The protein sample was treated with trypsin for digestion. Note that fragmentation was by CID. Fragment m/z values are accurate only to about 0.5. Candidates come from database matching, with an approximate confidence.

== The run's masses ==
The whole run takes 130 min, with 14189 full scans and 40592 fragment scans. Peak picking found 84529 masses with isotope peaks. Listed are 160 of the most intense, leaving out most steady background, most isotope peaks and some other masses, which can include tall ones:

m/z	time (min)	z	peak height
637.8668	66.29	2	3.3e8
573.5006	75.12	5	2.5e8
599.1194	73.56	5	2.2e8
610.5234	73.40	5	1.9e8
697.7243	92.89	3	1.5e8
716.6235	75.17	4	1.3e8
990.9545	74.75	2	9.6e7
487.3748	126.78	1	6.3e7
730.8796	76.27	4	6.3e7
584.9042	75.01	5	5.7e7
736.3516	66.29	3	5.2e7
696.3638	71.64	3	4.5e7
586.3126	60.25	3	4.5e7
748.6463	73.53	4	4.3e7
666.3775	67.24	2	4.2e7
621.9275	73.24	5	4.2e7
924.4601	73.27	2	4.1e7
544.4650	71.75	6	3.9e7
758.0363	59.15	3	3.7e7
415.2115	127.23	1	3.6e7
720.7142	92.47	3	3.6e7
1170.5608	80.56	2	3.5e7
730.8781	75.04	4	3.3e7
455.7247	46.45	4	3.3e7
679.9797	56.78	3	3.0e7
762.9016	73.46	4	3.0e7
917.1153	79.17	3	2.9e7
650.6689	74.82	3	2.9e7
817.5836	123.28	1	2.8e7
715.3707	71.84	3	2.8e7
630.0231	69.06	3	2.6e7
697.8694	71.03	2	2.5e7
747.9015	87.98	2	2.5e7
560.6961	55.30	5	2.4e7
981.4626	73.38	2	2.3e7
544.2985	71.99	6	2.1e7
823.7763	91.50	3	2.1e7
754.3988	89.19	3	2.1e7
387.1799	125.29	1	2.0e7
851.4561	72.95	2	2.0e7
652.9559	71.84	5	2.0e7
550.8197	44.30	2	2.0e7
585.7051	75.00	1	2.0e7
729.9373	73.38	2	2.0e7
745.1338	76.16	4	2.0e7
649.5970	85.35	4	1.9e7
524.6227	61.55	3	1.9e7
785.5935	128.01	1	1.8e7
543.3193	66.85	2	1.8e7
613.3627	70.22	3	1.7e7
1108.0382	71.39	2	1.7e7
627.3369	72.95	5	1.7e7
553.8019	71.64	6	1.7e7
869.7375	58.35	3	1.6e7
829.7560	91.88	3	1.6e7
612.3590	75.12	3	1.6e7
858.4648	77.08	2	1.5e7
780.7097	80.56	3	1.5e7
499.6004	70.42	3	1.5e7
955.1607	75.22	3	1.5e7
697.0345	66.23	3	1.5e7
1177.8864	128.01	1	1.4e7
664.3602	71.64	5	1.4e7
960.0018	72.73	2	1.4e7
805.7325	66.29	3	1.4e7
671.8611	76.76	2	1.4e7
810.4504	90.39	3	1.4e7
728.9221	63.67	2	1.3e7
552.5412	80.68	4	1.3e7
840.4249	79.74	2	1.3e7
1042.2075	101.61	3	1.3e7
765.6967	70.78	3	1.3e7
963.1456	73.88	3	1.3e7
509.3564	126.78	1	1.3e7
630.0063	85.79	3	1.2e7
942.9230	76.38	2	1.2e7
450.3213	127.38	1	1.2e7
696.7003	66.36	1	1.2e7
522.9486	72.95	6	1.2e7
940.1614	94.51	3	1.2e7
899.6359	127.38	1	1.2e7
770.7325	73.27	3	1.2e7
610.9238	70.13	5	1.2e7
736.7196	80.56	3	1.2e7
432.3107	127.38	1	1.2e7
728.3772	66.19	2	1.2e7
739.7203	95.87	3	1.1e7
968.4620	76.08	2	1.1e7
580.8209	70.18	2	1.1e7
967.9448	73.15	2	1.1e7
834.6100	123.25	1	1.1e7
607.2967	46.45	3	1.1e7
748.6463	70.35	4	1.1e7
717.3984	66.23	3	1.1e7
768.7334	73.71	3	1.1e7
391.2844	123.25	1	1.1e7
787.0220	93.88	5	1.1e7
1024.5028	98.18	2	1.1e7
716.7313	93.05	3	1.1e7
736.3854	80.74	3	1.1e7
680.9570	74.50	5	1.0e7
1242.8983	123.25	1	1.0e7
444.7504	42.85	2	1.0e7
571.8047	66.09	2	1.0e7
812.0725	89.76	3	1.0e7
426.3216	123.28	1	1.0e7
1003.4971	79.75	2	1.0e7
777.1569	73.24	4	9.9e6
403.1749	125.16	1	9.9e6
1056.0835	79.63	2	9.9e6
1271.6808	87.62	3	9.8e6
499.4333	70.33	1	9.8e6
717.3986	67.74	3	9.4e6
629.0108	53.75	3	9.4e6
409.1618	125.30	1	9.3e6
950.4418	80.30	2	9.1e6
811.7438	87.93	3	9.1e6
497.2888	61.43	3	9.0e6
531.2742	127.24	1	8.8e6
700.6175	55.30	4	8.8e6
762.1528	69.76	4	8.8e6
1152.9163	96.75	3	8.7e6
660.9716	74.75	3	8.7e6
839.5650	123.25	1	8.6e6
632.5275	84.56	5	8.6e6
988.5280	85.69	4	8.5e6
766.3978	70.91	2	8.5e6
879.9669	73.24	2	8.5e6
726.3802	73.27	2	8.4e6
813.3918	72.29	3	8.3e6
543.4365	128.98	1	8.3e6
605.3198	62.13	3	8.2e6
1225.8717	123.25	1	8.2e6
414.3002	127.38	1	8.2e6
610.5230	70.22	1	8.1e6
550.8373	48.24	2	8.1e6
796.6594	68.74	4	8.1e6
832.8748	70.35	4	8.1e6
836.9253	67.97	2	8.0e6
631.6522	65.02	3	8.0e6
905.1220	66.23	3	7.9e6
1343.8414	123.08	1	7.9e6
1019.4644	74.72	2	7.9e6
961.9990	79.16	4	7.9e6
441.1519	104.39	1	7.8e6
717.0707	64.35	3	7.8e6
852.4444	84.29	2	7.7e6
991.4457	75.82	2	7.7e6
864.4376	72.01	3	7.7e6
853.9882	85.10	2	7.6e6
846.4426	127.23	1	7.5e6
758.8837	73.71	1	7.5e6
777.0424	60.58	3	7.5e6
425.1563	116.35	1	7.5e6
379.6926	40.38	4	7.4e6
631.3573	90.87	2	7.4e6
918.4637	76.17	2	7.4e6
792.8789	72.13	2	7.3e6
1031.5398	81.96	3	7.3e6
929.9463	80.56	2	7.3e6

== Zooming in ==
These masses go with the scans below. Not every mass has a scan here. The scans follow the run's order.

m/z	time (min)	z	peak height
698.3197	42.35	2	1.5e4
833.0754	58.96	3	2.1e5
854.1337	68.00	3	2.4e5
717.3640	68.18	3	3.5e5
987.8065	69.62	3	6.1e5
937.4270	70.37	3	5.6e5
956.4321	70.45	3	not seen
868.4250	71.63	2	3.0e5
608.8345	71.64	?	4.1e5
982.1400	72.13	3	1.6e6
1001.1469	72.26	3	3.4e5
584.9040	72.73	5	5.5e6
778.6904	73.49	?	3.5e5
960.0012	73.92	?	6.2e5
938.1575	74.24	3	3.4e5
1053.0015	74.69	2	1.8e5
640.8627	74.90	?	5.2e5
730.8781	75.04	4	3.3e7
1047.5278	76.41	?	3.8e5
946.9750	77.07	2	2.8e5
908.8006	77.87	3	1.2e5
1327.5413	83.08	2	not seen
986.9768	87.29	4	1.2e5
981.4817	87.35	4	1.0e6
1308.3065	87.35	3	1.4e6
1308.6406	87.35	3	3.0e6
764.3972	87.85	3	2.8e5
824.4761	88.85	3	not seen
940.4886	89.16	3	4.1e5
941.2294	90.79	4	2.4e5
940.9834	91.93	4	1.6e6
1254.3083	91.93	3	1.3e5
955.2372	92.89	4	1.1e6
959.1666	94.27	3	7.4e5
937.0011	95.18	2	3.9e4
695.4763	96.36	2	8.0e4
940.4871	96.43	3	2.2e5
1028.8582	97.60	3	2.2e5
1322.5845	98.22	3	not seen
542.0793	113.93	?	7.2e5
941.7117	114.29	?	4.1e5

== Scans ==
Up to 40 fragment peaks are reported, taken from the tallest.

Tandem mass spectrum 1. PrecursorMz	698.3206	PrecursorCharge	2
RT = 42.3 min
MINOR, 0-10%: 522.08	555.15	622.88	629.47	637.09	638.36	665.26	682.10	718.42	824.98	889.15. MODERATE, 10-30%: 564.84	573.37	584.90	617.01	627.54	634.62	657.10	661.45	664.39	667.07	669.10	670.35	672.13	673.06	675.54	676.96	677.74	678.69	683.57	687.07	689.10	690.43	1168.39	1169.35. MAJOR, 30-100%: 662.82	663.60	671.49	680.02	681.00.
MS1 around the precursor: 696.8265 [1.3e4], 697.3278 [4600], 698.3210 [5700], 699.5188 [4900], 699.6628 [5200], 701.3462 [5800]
Ions assigned: no ion series assigned
Candidates, best first: none found

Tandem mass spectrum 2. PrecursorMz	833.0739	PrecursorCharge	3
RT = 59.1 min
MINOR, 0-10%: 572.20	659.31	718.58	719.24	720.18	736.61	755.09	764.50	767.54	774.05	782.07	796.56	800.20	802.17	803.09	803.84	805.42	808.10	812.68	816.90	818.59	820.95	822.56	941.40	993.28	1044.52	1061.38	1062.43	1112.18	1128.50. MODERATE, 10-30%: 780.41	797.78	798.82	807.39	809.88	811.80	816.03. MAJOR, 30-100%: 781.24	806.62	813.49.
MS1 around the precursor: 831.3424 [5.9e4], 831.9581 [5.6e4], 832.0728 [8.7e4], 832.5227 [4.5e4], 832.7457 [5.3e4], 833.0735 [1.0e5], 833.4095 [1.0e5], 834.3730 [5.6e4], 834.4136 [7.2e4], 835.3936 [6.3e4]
Ions assigned: 764.50 = y6 | 781.24 = y21+++ | 767.54 = b14++ | 803.09 = b15++ +A | 1044.52 = y9-NH3 | 719.24 = b13++ or b7-NH3
Candidates, best first: {"(+57.02)-VSGQGLHEGHTFEPAEFIIDTR": "speculative", "VSGQGLH(+57.02)EGHTFEPAEFIIDTR": "speculative"}
The site of the modification is ambiguous.

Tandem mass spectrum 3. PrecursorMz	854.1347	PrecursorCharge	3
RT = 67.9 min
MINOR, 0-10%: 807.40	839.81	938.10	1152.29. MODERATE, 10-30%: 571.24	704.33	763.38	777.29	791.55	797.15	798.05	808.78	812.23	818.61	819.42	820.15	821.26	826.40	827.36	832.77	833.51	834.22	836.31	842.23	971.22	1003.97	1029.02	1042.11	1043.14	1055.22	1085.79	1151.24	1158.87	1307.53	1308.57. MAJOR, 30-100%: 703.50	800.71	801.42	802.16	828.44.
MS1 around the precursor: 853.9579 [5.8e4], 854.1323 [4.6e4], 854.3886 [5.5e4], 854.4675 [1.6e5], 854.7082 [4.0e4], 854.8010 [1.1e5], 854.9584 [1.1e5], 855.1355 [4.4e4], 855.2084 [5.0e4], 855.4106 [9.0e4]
Ions assigned: 1042.11 = y19++ | 938.10 = b17++ | 1151.24 = b21++ | 807.40 = b7-H2O | 1029.02 = b19-H2O++ | 1085.79 = y20++ or b20-H2O++
Candidates, best first: {"(+57.02)-LGYSPLHQAAQQGHTDIVTLLLK": "speculative"}

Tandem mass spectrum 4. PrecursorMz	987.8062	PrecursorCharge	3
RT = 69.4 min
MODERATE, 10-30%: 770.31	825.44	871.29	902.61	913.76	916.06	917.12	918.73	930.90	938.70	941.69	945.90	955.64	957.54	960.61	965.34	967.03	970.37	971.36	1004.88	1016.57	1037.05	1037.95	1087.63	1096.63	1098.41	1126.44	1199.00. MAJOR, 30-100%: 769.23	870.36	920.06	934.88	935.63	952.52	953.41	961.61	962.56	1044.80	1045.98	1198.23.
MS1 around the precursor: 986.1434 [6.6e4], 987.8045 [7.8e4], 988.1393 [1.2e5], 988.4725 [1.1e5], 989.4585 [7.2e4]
Ions assigned: 769.23 = y7 | 870.36 = y8 +T | 1044.80 = y18++ | 1198.23 = y21++ +GSY | 916.06 = b16++ | 1096.63 = b19++ +FLT | 770.31 = y7 iso1 | 871.29 = y8 iso1
Candidates, best first: {"ATFM(+15.99)VGSYGPRPEEYEFLTPVEEAPK picked at isotope +1": "speculative"}

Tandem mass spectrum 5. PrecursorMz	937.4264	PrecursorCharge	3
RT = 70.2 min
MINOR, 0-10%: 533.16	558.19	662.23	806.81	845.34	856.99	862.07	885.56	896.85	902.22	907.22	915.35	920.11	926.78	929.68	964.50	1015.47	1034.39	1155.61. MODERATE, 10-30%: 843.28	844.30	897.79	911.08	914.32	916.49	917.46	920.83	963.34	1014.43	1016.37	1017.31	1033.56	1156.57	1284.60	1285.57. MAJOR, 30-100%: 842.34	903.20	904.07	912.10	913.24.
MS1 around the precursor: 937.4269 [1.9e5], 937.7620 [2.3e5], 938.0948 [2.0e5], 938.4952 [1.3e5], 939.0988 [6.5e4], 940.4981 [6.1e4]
Ions assigned: 558.19 = y5 | 917.46 = y8 +FLV | 1033.56 = y18++ | 1284.60 = y22++ | 856.99 = y22+++ | 896.85 = b15++ | 842.34 = b7-H2O | 1155.61 = b20++ or y20++ | 843.28 = b7-H2O iso1
Candidates, best first: {"LEEEDEDEEDGERGC(+57.02)TFLVGLIQK": "good"}

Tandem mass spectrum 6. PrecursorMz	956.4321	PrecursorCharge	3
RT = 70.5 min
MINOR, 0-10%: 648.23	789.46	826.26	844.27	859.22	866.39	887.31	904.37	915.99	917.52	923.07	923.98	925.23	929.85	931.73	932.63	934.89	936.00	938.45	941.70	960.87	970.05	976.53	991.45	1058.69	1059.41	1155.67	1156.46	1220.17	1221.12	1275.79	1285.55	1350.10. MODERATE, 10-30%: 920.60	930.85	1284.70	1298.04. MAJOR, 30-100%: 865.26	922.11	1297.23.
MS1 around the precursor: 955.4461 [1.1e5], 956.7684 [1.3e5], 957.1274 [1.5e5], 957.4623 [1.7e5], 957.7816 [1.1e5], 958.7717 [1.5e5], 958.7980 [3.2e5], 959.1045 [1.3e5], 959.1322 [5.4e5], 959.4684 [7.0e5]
Ions assigned: 789.46 = y14++ | 1220.17 = y21++ | 1284.70 = y22++ +E | 1297.23 = b22++
Candidates, best first: {"(+57.02)-LEEEDEDEEDGERGC(+57.02)TFLVGLIQK": "speculative", "LE(+57.02)EEDEDEEDGERGC(+57.02)TFLVGLIQK": "speculative"}
The site of the modification is ambiguous.

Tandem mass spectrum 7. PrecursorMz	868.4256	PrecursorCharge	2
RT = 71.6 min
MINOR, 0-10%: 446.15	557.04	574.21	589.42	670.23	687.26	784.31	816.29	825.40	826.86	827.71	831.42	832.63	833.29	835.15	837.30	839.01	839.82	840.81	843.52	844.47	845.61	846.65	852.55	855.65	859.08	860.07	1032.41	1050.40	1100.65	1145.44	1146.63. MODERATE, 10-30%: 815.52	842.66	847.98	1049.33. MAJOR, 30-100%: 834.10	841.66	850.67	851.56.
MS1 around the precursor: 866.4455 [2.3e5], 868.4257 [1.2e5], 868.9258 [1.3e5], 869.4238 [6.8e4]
Ions assigned: 834.10 = y7 | 1049.33 = b8 or y9 | 835.15 = y7 iso1
Candidates, best first: {"(+57.02)-QMEQISQFLQAAER": "speculative"}

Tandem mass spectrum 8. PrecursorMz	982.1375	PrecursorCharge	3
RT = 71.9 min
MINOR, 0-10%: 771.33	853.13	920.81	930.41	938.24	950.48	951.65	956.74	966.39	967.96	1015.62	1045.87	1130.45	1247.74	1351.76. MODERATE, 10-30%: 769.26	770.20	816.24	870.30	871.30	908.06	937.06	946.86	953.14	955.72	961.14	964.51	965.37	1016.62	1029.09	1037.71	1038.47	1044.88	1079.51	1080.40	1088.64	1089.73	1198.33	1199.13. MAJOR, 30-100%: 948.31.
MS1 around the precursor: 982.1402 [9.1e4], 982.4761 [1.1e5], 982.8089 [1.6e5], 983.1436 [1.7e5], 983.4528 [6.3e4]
Ions assigned: 769.26 = y7 | 1130.45 = y10 +FLT | 967.96 = y16++ | 1044.88 = y18++ +GP | 1198.33 = y21++ +GSY | 1247.74 = y22++ +V | 908.06 = b16++ | 1088.64 = b19++ +FLT | 1029.09 = b18-H2O++ | 770.20 = y7 iso1
Candidates, best first: {"ATFMVGSYGPRPEEYEFLTPVEEAPK": "good"}

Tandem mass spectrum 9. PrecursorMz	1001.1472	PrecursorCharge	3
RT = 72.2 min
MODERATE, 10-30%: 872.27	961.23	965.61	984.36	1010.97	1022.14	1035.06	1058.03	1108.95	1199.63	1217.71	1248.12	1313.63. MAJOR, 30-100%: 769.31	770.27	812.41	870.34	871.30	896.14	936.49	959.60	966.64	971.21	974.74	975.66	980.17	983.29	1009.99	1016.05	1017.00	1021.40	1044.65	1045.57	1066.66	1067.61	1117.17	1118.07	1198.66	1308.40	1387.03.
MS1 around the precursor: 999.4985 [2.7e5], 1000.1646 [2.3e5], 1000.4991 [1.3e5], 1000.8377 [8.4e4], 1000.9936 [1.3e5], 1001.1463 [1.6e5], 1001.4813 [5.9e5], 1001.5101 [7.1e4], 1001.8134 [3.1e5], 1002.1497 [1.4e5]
Ions assigned: 769.31 = y7 | 870.34 = y8 +T | 983.29 = y9 +L | 1016.05 = y17++ | 1044.65 = y18++ +G | 1313.63 = y23++ | 1387.03 = y24++ +F | 971.21 = b9 | 936.49 = b16++ | 1009.99 = b17++ +F | 1066.66 = b18++ +L | 1117.17 = b19++ +T | 770.27 = y7 iso1 | 871.30 = y8 iso1 | 984.36 = y9 iso1
Candidates, best first: {"(+57.02)-ATFMVGSYGPRPEEYEFLTPVEEAPK": "speculative", "ATFM(+57.02)VGSYGPRPEEYEFLTPVEEAPK": "speculative"}
The site of the modification is ambiguous.

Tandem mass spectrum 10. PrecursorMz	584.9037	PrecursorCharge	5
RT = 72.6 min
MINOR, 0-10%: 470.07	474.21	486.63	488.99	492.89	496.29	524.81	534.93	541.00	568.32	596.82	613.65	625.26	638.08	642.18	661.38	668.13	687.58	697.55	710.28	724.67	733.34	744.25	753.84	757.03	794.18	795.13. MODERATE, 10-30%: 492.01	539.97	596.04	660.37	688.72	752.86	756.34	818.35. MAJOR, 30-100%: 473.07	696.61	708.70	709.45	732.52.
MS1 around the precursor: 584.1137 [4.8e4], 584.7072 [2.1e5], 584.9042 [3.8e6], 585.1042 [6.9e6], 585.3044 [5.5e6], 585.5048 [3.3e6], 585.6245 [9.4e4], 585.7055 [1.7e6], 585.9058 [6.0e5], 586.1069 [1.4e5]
Ions assigned: 492.01 = y4 | 596.04 = y11++ | 660.37 = y13++ +GA | 473.07 = y14+++ +P | 732.52 = y21+++ | 794.18 = y23+++ +NA | 470.07 = b5 | 696.61 = b14++ | 752.86 = b15++ +L | 708.70 = y14++ or y20+++ | 756.34 = y15-H2O++ or y22+++ | 492.89 = y4 iso1
Candidates, best first: {"VADALANAAGH(+57.02)LDDLPGALSALSDLHAHK": "speculative", "(+57.02)-VADALANAAGHLDDLPGALSALSDLHAHK": "speculative"}
The site of the modification is ambiguous.

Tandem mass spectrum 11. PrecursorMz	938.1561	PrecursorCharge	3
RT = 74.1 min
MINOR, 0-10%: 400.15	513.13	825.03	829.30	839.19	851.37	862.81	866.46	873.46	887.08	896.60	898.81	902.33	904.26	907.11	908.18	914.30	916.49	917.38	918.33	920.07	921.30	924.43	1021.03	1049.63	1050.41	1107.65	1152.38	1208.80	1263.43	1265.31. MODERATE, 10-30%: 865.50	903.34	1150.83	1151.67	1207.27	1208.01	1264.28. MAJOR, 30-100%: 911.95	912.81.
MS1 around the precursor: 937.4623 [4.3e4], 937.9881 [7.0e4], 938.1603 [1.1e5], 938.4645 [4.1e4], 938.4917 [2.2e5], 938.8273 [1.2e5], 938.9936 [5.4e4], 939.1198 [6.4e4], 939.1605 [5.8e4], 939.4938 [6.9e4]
Ions assigned: 862.81 = y17++ | 1021.03 = y20++ +GIF | 1049.63 = y21++ +G | 1150.83 = y23++ +SD | 1207.27 = y24++ +I | 400.15 = b3 +(+57.02)-TQL | 513.13 = b4 +I | 829.30 = b8 | 924.43 = b9-H2O
Candidates, best first: {"(+57.02)-TQLISDGGIFDQVVSTGGGGHVQLLTR": "speculative"}

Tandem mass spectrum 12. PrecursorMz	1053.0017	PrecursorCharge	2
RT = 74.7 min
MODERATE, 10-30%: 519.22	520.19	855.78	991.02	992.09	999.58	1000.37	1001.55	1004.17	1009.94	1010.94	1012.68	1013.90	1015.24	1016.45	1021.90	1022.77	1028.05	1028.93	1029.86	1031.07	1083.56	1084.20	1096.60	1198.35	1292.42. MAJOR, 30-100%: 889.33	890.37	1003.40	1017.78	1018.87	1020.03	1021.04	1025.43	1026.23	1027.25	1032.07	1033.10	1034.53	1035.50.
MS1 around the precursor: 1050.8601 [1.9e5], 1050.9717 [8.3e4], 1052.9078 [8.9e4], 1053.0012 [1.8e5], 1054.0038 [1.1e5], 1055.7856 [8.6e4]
Ions assigned: 519.22 = y4 | 889.33 = y7 +PSW | 1003.40 = y8 +N | 1292.42 = y11 +DSS | 1015.24 = b10 | 890.37 = y7 iso1
Candidates, best first: {"SGEVVEVLDSSNPSWWTGR": "good"}

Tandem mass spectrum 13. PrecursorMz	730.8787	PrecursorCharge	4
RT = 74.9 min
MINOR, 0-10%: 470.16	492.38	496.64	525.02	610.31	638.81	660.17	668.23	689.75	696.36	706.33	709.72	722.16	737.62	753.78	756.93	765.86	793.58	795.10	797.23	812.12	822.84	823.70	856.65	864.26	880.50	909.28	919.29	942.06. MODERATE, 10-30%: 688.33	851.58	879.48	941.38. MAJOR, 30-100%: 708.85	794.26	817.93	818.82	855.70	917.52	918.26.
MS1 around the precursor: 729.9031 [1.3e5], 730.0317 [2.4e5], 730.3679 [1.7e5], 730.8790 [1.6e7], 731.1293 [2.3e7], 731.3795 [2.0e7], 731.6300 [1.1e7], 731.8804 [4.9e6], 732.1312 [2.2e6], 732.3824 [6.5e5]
Ions assigned: 492.38 = y4 | 794.26 = y23+++ | 817.93 = y24+++ +A | 855.70 = y25+++ +L | 879.48 = y26+++ +A | 917.52 = y27+++ +D | 941.38 = y28+++ +A | 470.16 = b5 | 696.36 = b14++ | 708.85 = y14++ or y20+++
Candidates, best first: {"VADALANAAGH(+57.02)LDDLPGALSALSDLHAHK": "tentative", "(+57.02)-VADALANAAGHLDDLPGALSALSDLHAHK": "speculative", "VADALANAAGHLDD(+57.02)LPGALSALSDLHAHK": "speculative", "VADALANAAGHLD(+57.02)DLPGALSALSDLHAHK": "speculative"}
The site of the modification is ambiguous.

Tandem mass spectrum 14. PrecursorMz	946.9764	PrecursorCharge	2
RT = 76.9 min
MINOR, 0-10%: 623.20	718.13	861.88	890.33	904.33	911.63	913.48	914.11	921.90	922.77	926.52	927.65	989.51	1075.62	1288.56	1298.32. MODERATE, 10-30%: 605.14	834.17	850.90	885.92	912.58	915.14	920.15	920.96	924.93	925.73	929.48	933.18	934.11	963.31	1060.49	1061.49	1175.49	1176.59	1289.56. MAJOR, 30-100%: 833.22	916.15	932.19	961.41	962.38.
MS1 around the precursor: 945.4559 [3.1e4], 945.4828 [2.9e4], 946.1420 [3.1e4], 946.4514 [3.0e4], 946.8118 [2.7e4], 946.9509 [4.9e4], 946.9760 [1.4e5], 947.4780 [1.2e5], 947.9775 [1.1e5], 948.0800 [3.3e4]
Ions assigned: 623.20 = y5 | 961.41 = y8 +PIQ | 1060.49 = y9 +V | 1175.49 = y10 +D | 1288.56 = y11 +L | 605.14 = b5 | 718.13 = b6 +L | 833.22 = b7 +D | 932.19 = b8 +V | 904.33 = a8 | 834.17 = b7 iso1 | 933.18 = b8 iso1 | 962.38 = y8 iso1 | 1176.59 = y10 iso1
Candidates, best first: {"(+57.02)-MESAELDVPIQSIFTR": "speculative"}

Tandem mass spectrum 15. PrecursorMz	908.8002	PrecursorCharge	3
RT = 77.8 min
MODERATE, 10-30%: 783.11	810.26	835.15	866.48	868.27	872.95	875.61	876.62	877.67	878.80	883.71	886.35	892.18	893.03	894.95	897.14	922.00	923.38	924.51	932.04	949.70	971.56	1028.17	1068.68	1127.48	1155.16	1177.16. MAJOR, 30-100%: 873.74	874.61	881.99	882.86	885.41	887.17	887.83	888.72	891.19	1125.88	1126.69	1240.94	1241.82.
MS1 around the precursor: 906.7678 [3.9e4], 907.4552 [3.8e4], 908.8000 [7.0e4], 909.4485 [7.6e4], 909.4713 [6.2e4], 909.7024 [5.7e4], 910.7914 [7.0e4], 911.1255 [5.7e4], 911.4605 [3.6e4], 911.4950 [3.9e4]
Ions assigned: 922.00 = y17++ | 971.56 = y18++ +V | 1028.17 = y19++ +I | 1125.88 = y21++ +PV | 1240.94 = y23++ +ET | 1155.16 = b21++
Candidates, best first: {"(+57.02)-GEETPVIVGSALC(+57.02)ALEQRDPELGVK": "speculative", "GE(+57.02)ETPVIVGSALC(+57.02)ALEQRDPELGVK": "speculative"}
The site of the modification is ambiguous.

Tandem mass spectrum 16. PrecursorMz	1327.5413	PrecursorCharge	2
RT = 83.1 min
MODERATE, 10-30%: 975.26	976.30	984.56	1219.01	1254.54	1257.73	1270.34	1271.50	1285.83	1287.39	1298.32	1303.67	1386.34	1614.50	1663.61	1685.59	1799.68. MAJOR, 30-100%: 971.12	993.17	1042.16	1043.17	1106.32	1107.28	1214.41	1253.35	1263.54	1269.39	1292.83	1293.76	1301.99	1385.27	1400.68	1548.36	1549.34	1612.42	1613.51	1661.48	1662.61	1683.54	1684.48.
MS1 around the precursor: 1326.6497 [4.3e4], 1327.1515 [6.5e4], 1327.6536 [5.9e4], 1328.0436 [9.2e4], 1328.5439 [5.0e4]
Ions assigned: 971.12 = y8 | 1042.16 = y9 +A | 1385.27 = y12 +DDI | 1548.36 = y13 +Y | 1661.48 = y14 +I | 993.17 = b9 | 1106.32 = b10 +I | 1269.39 = b11 +Y | 1612.42 = b14 +DDI | 1683.54 = b15 +A | 975.26 = b9-H2O | 976.30 = b9-NH3 | 1043.17 = y9 iso1 | 1107.28 = b10 iso1 | 1386.34 = y12 iso1 | 1549.34 = y13 iso1 | 1613.51 = b14 iso1 | 1662.61 = y14 iso1 | 1684.48 = b15 iso1
Candidates, best first: {"SYLVDNDGEIYDDIADGC(+57.02)IYDND": "good"}

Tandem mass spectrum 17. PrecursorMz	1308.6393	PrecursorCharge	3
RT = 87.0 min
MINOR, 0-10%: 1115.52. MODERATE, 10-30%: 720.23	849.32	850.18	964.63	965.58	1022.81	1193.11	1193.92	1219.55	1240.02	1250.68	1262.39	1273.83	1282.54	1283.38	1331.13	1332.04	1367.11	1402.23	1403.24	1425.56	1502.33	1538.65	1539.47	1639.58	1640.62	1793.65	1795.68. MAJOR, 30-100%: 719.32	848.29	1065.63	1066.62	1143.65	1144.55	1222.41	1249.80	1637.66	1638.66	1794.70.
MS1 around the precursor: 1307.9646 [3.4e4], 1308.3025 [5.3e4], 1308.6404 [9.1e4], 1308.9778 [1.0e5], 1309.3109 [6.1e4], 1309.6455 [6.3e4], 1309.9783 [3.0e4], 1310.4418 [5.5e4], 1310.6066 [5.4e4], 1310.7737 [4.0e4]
Ions assigned: 719.32 = y6 | 848.29 = y7 +E | 964.63 = y18++ | 1065.63 = y20++ +SD | 1115.52 = y21++ +V | 1143.65 = y22++ +G | 1193.11 = y23++ +V | 1249.80 = y24++ +L | 1331.13 = y25++ +Y | 1367.11 = y26++ +A | 1402.23 = y27++ +A | 1262.39 = b13 | 1425.56 = b14 +Y | 1538.65 = b15 +L | 1637.66 = b16 +V | 1793.65 = b18 +GV | 720.23 = y6 iso1 | 849.32 = y7 iso1 | 1539.47 = b15 iso1 | 1638.66 = b16 iso1
Candidates, best first: {"ALC(+57.02)GFTEAAAQAAYLVGVSDPNSQAGQQGLVEPTQFAR picked at isotope +1": "good"}

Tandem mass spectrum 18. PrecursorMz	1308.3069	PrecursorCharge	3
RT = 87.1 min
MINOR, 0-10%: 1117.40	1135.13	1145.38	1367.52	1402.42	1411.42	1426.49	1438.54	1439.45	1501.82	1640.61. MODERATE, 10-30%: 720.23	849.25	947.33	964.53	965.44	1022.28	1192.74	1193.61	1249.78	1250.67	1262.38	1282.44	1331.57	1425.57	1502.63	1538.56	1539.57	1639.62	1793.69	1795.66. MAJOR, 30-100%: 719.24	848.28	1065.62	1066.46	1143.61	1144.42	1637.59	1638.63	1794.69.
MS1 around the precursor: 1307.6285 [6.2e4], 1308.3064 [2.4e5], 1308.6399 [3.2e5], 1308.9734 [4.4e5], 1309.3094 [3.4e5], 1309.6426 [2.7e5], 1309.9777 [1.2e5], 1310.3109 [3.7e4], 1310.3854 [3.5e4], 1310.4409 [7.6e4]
Ions assigned: 719.24 = y6 | 848.28 = y7 +E | 947.33 = y8 +V | 1117.40 = y10 +GL | 964.53 = y18++ | 1022.28 = y19++ +D | 1065.62 = y20++ +S | 1143.61 = y22++ +GV | 1192.74 = y23++ +V | 1249.78 = y24++ +L | 1331.57 = y25++ +Y | 1402.42 = y27++ +AA | 1501.82 = y29++ +AQ | 1262.38 = b13 | 1425.57 = b14 +Y | 1538.56 = b15 +L | 1637.59 = b16 +V | 1793.69 = b18 +GV | 1135.13 = y22-NH3++ | 720.23 = y6 iso1 | 849.25 = y7 iso1 | 1426.49 = b14 iso1 | 1539.57 = b15 iso1 | 1638.63 = b16 iso1 | 1794.69 = b18 iso1
Candidates, best first: {"ALC(+57.02)GFTEAAAQAAYLVGVSDPNSQAGQQGLVEPTQFAR": "good"}

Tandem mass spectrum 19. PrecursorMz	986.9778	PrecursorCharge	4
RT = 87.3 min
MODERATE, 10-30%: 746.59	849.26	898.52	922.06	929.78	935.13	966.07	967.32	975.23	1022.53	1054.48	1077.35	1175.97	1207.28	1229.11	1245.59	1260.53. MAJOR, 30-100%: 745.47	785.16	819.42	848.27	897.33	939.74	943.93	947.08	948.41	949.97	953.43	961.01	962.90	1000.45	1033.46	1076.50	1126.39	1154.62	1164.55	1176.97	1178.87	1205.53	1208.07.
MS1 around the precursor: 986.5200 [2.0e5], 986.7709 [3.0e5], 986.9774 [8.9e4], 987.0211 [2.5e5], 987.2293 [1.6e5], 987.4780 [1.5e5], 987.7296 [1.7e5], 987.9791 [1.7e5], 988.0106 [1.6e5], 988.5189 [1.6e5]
Ions assigned: 848.27 = y7 | 1245.59 = y11 | 1033.46 = y19++ | 1076.50 = y20++ +S | 1126.39 = y21++ +V | 1154.62 = y22++ +G | 1260.53 = y24++ +LV | 849.26 = y7 iso1
Candidates, best first: {"ALC(+57.02)GFTEAAAQAAYLVGVSDPNSQAGQQGLVEPTQFAR with a sodium ion in place of a proton (+21.982 Da); the site is not settled": "tentative"}

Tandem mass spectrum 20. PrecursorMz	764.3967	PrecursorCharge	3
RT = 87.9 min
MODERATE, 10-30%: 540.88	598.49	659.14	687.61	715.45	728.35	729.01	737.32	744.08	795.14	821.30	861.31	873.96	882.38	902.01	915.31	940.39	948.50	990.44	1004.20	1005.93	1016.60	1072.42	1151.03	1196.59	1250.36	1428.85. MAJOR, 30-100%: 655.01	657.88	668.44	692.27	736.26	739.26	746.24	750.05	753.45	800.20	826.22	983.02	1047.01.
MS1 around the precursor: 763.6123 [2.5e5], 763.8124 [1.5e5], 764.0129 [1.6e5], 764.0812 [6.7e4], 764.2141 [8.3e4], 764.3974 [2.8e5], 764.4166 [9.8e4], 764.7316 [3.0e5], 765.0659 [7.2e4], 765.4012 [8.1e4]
Ions assigned: 692.27 = y6 | 983.02 = y8 +YQ | 1004.20 = y17++ | 826.22 = b7 | 598.49 = b10++ +LQQ | 655.01 = b11++ +L | 736.26 = b12++ +Y | 800.20 = b13++ +Q | 1016.60 = b17++
Candidates, best first: {"(+57.02)-LLVDSQLLQQLYQDSDDLK": "speculative"}

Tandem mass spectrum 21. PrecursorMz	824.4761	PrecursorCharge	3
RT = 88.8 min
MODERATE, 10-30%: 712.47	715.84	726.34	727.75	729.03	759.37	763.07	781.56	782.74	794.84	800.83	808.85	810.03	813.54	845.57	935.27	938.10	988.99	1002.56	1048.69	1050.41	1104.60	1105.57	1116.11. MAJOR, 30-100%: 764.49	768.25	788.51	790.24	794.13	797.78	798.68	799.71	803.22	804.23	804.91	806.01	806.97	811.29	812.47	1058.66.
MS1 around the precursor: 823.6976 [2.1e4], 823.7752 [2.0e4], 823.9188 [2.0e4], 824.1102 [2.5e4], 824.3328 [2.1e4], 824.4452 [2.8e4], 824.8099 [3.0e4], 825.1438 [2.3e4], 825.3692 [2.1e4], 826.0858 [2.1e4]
Ions assigned: no ion series assigned
Candidates, best first: not identified

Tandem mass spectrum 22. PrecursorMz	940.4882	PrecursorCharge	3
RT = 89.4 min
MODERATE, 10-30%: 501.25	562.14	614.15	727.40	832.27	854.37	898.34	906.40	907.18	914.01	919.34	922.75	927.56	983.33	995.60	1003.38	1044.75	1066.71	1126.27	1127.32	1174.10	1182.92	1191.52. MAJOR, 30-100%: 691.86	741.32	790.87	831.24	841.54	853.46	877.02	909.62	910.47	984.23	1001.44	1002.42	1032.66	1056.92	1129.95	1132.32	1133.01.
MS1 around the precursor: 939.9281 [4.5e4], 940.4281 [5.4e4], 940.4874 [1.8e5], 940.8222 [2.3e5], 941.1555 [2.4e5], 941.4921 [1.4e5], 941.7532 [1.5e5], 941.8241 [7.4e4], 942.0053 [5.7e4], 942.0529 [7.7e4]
Ions assigned: 562.14 = y5 | 1001.44 = y9 | 501.25 = y9++ | 995.60 = y17++ | 1126.27 = y19++ +NF | 1182.92 = y20++ +L | 853.46 = b14++ | 1129.95 = b19++ | 1002.42 = y9 iso1
Candidates, best first: {"NLEVLNFFNN(+0.98)QIEELPTQISSLQK": "speculative", "NLEVLNFFN(+0.98)NQIEELPTQISSLQK": "speculative", "NLEVLNFFNNQ(+0.98)IEELPTQISSLQK": "speculative", "NLEVLN(+0.98)FFNNQIEELPTQISSLQK": "speculative"}
The site of the modification is ambiguous.

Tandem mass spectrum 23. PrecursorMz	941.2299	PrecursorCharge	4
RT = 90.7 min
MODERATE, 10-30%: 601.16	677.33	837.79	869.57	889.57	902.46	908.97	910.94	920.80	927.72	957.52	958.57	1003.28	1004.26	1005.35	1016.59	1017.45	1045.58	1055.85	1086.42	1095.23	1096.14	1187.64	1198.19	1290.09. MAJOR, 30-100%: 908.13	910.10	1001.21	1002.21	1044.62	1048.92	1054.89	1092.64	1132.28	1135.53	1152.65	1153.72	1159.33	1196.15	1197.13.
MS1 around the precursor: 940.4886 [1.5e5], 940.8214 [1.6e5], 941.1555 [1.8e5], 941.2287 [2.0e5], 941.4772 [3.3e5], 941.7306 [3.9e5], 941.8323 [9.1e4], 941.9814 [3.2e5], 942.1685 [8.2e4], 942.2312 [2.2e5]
Ions assigned: 908.13 = y14++ | 957.52 = y15++ +V | 1001.21 = y16++ +S | 1044.62 = y17++ +S | 1095.23 = y18++ +T | 1152.65 = y19++ +D | 1196.15 = y20++ +S | 1054.89 = y27+++ | 1092.64 = y28+++ +L | 1135.53 = y29+++ +E | 1159.33 = y30+++ +A | 601.16 = b6 | 837.79 = b16++ | 1153.72 = b22-H2O++
Candidates, best first: {"SSIAELNN(+0.98)NIQSVSDTSSVTFQYLTLLKDMWKK": "speculative", "SSIAELN(+0.98)NNIQSVSDTSSVTFQYLTLLKDMWKK": "speculative", "SSIAELNNN(+0.98)IQSVSDTSSVTFQYLTLLKDMWKK": "speculative", "SSIAELNNNIQ(+0.98)SVSDTSSVTFQYLTLLKDMWKK": "speculative"}
The site of the modification is ambiguous.

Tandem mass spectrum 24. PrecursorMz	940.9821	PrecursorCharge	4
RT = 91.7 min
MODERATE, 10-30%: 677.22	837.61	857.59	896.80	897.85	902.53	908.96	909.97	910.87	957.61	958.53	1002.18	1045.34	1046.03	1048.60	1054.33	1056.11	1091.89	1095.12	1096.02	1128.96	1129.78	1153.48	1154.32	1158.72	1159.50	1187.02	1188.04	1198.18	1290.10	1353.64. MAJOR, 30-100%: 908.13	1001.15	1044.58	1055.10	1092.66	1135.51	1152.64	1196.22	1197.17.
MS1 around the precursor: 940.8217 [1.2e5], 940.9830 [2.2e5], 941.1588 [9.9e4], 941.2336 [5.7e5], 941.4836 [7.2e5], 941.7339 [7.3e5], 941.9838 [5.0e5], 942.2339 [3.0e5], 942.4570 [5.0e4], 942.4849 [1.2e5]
Ions assigned: 857.59 = y13++ | 908.13 = y14++ +T | 957.61 = y15++ +V | 1001.15 = y16++ +S | 1044.58 = y17++ +S | 1095.12 = y18++ +T | 1152.64 = y19++ +D | 1196.22 = y20++ +S | 1054.33 = y27+++ | 1158.72 = y30+++ +AEL | 837.61 = b16++ | 1353.64 = b13-NH3 or y23++
Candidates, best first: {"SSIAELNNNIQSVSDTSSVTFQYLTLLKDMWKK": "good"}

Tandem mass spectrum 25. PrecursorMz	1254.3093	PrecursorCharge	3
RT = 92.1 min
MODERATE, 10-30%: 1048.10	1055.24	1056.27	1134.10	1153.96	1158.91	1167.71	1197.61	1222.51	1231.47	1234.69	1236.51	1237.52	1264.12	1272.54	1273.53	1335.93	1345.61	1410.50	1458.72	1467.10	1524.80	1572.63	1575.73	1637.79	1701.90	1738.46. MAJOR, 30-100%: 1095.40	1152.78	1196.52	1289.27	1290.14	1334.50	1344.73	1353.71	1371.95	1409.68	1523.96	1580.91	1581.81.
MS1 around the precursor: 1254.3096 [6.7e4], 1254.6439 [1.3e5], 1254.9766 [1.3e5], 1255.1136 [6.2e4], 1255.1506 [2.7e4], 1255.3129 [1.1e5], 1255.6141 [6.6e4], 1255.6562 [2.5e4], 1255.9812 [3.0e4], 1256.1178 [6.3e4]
The same neutral mass as scan 24, in a different charge state and at about the same time. The peaks in common include scan 24's y18++, y19++ and y30+++.
Ions assigned: 1095.40 = y18++ | 1152.78 = y19++ +D | 1289.27 = y22++ +SVS | 1409.68 = y24++ +IQ | 1467.10 = y25++ +N | 1523.96 = y26++ +N | 1580.91 = y27++ +N | 1637.79 = y28++ +L | 1701.90 = y29++ +E | 1158.91 = y30+++ +A | 1572.63 = b15 | 1234.69 = b23-H2O++ | 1196.52 = y20++ or y31+++
Candidates, best first: {"SSIAELNNNIQSVSDTSSVTFQYLTLLKDMWKK": "good"}

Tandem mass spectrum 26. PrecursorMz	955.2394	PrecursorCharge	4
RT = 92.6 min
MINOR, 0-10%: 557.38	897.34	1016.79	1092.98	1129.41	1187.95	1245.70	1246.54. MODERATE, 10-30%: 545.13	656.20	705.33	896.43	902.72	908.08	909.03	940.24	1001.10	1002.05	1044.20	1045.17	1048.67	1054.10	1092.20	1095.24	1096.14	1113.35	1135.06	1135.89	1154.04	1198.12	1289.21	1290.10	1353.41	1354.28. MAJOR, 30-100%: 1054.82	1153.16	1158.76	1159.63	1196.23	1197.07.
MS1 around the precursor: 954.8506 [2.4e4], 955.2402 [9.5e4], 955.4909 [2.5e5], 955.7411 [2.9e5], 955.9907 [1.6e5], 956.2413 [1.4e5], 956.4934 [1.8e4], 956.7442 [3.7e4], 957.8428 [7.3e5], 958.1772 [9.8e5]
Ions assigned: 908.08 = y14++ | 1001.10 = y16++ +SV | 1095.24 = y18++ +TS | 1196.23 = y20++ +SD | 1245.70 = y21++ +V | 1289.21 = y22++ +S | 1353.41 = y23++ +Q | 902.72 = y23+++ | 1092.20 = y28+++ | 1135.06 = y29+++ +E | 1158.76 = y30+++ +A | 545.13 = b5
Candidates, best first: {"(+57.02)-SSIAELNNNIQSVSDTSSVTFQYLTLLKDMWKK": "speculative"}

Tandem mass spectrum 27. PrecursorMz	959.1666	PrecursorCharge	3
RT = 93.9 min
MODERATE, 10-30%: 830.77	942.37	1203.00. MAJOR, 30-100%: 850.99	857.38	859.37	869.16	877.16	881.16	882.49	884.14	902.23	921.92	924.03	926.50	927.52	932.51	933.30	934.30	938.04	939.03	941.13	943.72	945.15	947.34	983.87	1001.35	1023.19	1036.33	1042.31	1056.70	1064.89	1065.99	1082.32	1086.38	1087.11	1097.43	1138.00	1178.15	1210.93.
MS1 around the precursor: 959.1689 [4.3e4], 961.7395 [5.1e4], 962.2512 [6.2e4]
Ions assigned: 938.04 = b15++
Candidates, best first: {"(+57.02)-NLEVLNFFNNQIEELPTQISSLQK": "speculative", "NLEVLNFFNNQIE(+57.02)ELPTQISSLQK": "speculative", "NLEVLNFFNNQIEE(+57.02)LPTQISSLQK": "speculative"}
The site of the modification is ambiguous.

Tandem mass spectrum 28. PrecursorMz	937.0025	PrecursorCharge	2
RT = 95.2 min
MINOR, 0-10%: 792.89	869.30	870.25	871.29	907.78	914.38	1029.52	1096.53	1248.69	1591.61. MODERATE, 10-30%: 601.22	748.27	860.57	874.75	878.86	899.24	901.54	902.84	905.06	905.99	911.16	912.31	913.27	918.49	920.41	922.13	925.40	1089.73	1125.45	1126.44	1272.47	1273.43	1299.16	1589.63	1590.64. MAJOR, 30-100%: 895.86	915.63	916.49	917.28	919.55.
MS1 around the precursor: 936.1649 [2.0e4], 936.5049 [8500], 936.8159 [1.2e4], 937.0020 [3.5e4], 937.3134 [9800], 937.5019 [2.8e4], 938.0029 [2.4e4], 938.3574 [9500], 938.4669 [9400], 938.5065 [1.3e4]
Ions assigned: 1125.45 = y9 | 1272.47 = y10 +F | 1589.63 = y13 +TTD | 601.22 = b5 | 748.27 = b6 +F | 1273.43 = y10 iso1 | 1590.64 = y13 iso1
Candidates, best first: {"(+57.02)-IITTDFPLYFVIMSR": "speculative"}

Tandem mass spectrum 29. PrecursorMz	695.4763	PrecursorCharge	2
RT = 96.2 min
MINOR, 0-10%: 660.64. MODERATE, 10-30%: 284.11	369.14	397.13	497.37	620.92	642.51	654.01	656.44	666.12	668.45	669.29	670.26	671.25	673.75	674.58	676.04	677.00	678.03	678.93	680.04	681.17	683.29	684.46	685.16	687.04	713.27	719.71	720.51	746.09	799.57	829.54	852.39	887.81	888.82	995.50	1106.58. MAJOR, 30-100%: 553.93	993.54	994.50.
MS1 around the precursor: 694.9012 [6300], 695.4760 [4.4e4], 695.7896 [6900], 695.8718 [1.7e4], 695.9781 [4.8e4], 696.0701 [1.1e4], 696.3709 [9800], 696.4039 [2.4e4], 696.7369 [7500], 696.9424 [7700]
Ions assigned: 670.26 = y6 | 993.54 = y9 +PLL | 497.37 = y9++ | 1106.58 = y10 +L | 553.93 = y10++ | 284.11 = b3 +ALV | 397.13 = b4 +L | 720.51 = b7 +PLL | 799.57 = b8-H2O | 369.14 = a4 | 671.25 = y6 iso1 | 994.50 = y9 iso1
Candidates, best first: {"ALVLPLLPLLLSK": "good"}

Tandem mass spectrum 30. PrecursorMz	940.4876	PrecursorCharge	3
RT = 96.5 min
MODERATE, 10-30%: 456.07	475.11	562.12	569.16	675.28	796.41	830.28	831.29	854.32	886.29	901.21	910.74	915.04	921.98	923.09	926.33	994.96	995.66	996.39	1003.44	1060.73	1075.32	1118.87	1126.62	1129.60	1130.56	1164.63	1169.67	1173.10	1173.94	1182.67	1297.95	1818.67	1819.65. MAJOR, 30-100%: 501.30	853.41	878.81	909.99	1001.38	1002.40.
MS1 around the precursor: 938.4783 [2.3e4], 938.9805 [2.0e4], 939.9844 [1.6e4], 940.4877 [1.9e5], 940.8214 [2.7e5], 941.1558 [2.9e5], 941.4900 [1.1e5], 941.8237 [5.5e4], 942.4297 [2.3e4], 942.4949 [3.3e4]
Ions assigned: 475.11 = y4 | 562.12 = y5 +S | 675.28 = y6 +I | 1001.38 = y9 +PTQ | 501.30 = y9++ | 921.98 = y16++ | 995.66 = y17++ +F | 1182.67 = y20++ +LNF | 456.07 = b4 | 569.16 = b5 +L | 830.28 = b7 +NF | 853.41 = b14++ | 1818.67 = b15 +L | 909.99 = b15++ | 1129.60 = b19++ | 1173.10 = b20++ +S | 886.29 = y8-H2O | 1002.40 = y9 iso1 | 1819.65 = b15 iso1
Candidates, best first: {"NLEVLNFFNN(+0.98)QIEELPTQISSLQK": "speculative", "NLEVLNFFN(+0.98)NQIEELPTQISSLQK": "speculative", "NLEVLNFFNNQ(+0.98)IEELPTQISSLQK": "speculative", "NLEVLN(+0.98)FFNNQIEELPTQISSLQK": "speculative"}
The site of the modification is ambiguous.

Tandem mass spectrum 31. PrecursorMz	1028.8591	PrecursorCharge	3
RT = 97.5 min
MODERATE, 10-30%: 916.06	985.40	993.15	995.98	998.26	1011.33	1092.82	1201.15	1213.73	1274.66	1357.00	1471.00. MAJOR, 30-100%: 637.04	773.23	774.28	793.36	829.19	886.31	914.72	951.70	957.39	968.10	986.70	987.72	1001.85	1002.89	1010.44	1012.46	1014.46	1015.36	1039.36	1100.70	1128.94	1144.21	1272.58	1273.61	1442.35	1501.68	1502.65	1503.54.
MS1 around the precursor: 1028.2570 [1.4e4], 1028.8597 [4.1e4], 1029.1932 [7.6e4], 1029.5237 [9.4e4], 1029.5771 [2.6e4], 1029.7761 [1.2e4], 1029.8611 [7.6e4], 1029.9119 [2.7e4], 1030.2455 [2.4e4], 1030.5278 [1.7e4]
Ions assigned: 773.23 = y6 | 886.31 = y7 +L | 957.39 = y8 +A | 829.19 = y15++ | 1015.36 = y19++ | 985.40 = b10 | 914.72 = b19++ | 1213.73 = b25++ | 774.28 = y6 iso1
Candidates, best first: {"LTLSGDVGELASGDLGLDDLDAALNNLE(+57.02)VK": "speculative", "(+57.02)-LTLSGDVGELASGDLGLDDLDAALNNLEVK": "speculative"}
The site of the modification is ambiguous.

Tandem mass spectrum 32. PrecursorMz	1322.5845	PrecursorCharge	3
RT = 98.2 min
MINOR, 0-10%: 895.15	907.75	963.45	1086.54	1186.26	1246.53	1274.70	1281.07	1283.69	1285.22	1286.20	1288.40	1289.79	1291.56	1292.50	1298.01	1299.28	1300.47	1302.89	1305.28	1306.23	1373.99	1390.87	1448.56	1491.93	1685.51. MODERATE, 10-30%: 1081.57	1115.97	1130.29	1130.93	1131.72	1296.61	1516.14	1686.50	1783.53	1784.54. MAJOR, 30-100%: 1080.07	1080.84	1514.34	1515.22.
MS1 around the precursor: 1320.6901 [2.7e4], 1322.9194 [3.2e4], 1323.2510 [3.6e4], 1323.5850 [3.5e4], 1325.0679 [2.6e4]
Ions assigned: 1186.26 = y10 | 963.45 = y17++ | 1373.99 = y24++ | 1685.51 = y29++ | 1783.53 = y31++ +PV | 1448.56 = b13 | 1390.87 = b25++
Candidates, best first: {"ATEVPVSWDSFNN(+0.98)GDC(+57.02)FILDLGNNIYQWC(+57.02)GSGSNK": "tentative", "ATEVPVSWDSFN(+0.98)NGDC(+57.02)FILDLGNNIYQWC(+57.02)GSGSNK": "speculative"}
The site of the modification is ambiguous.

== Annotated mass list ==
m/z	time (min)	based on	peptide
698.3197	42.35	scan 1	no label
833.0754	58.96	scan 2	(+57.02)-VSGQGLHEGHTFEPAEFIIDTR (only a guess)
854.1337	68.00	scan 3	(+57.02)-LGYSPLHQAAQQGHTDIVTLLLK (only a guess)
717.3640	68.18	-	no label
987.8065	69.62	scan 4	ATFM(+15.99)VGSYGPRPEEYEFLTPVEEAPK picked at isotope +1 (only a guess)
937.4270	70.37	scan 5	LEEEDEDEEDGERGC(+57.02)TFLVGLIQK
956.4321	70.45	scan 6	(+57.02)-LEEEDEDEEDGERGC(+57.02)TFLVGLIQK (only a guess)
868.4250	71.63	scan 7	(+57.02)-QMEQISQFLQAAER (only a guess)
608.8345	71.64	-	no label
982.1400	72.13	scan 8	ATFMVGSYGPRPEEYEFLTPVEEAPK
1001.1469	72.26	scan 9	(+57.02)-ATFMVGSYGPRPEEYEFLTPVEEAPK (only a guess)
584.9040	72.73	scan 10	VADALANAAGH(+57.02)LDDLPGALSALSDLHAHK (only a guess)
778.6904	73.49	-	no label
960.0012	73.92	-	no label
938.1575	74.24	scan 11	(+57.02)-TQLISDGGIFDQVVSTGGGGHVQLLTR (only a guess)
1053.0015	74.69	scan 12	SGEVVEVLDSSNPSWWTGR
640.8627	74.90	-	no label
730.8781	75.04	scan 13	VADALANAAGH(+57.02)LDDLPGALSALSDLHAHK (only a guess)
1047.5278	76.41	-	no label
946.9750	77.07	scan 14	(+57.02)-MESAELDVPIQSIFTR (only a guess)
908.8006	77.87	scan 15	(+57.02)-GEETPVIVGSALC(+57.02)ALEQRDPELGVK (only a guess)
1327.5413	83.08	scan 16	SYLVDNDGEIYDDIADGC(+57.02)IYDND
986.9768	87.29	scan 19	ALC(+57.02)GFTEAAAQAAYLVGVSDPNSQAGQQGLVEPTQFAR with a sodium ion in place of a proton (+21.982 Da); the site is not settled (only a guess)
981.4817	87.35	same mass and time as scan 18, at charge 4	ALC(+57.02)GFTEAAAQAAYLVGVSDPNSQAGQQGLVEPTQFAR
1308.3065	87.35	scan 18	ALC(+57.02)GFTEAAAQAAYLVGVSDPNSQAGQQGLVEPTQFAR
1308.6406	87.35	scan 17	ALC(+57.02)GFTEAAAQAAYLVGVSDPNSQAGQQGLVEPTQFAR picked at isotope +1
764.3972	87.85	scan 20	(+57.02)-LLVDSQLLQQLYQDSDDLK (only a guess)
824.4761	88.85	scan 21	no label
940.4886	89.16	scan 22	NLEVLNFFNN(+0.98)QIEELPTQISSLQK (only a guess)
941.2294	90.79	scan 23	SSIAELNN(+0.98)NIQSVSDTSSVTFQYLTLLKDMWKK (site uncertain)
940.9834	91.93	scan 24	SSIAELNNNIQSVSDTSSVTFQYLTLLKDMWKK
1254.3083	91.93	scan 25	SSIAELNNNIQSVSDTSSVTFQYLTLLKDMWKK
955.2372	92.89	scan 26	(+57.02)-SSIAELNNNIQSVSDTSSVTFQYLTLLKDMWKK (only a guess)
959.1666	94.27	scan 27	(+57.02)-NLEVLNFFNNQIEELPTQISSLQK (only a guess)
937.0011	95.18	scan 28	(+57.02)-IITTDFPLYFVIMSR (only a guess)
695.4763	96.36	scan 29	ALVLPLLPLLLSK
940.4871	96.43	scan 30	NLEVLNFFNN(+0.98)QIEELPTQISSLQK (site uncertain)
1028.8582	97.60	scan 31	LTLSGDVGELASGDLGLDDLDAALNNLE(+57.02)VK (only a guess)
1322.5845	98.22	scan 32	ATEVPVSWDSFNN(+0.98)GDC(+57.02)FILDLGNNIYQWC(+57.02)GSGSNK (only a guess)
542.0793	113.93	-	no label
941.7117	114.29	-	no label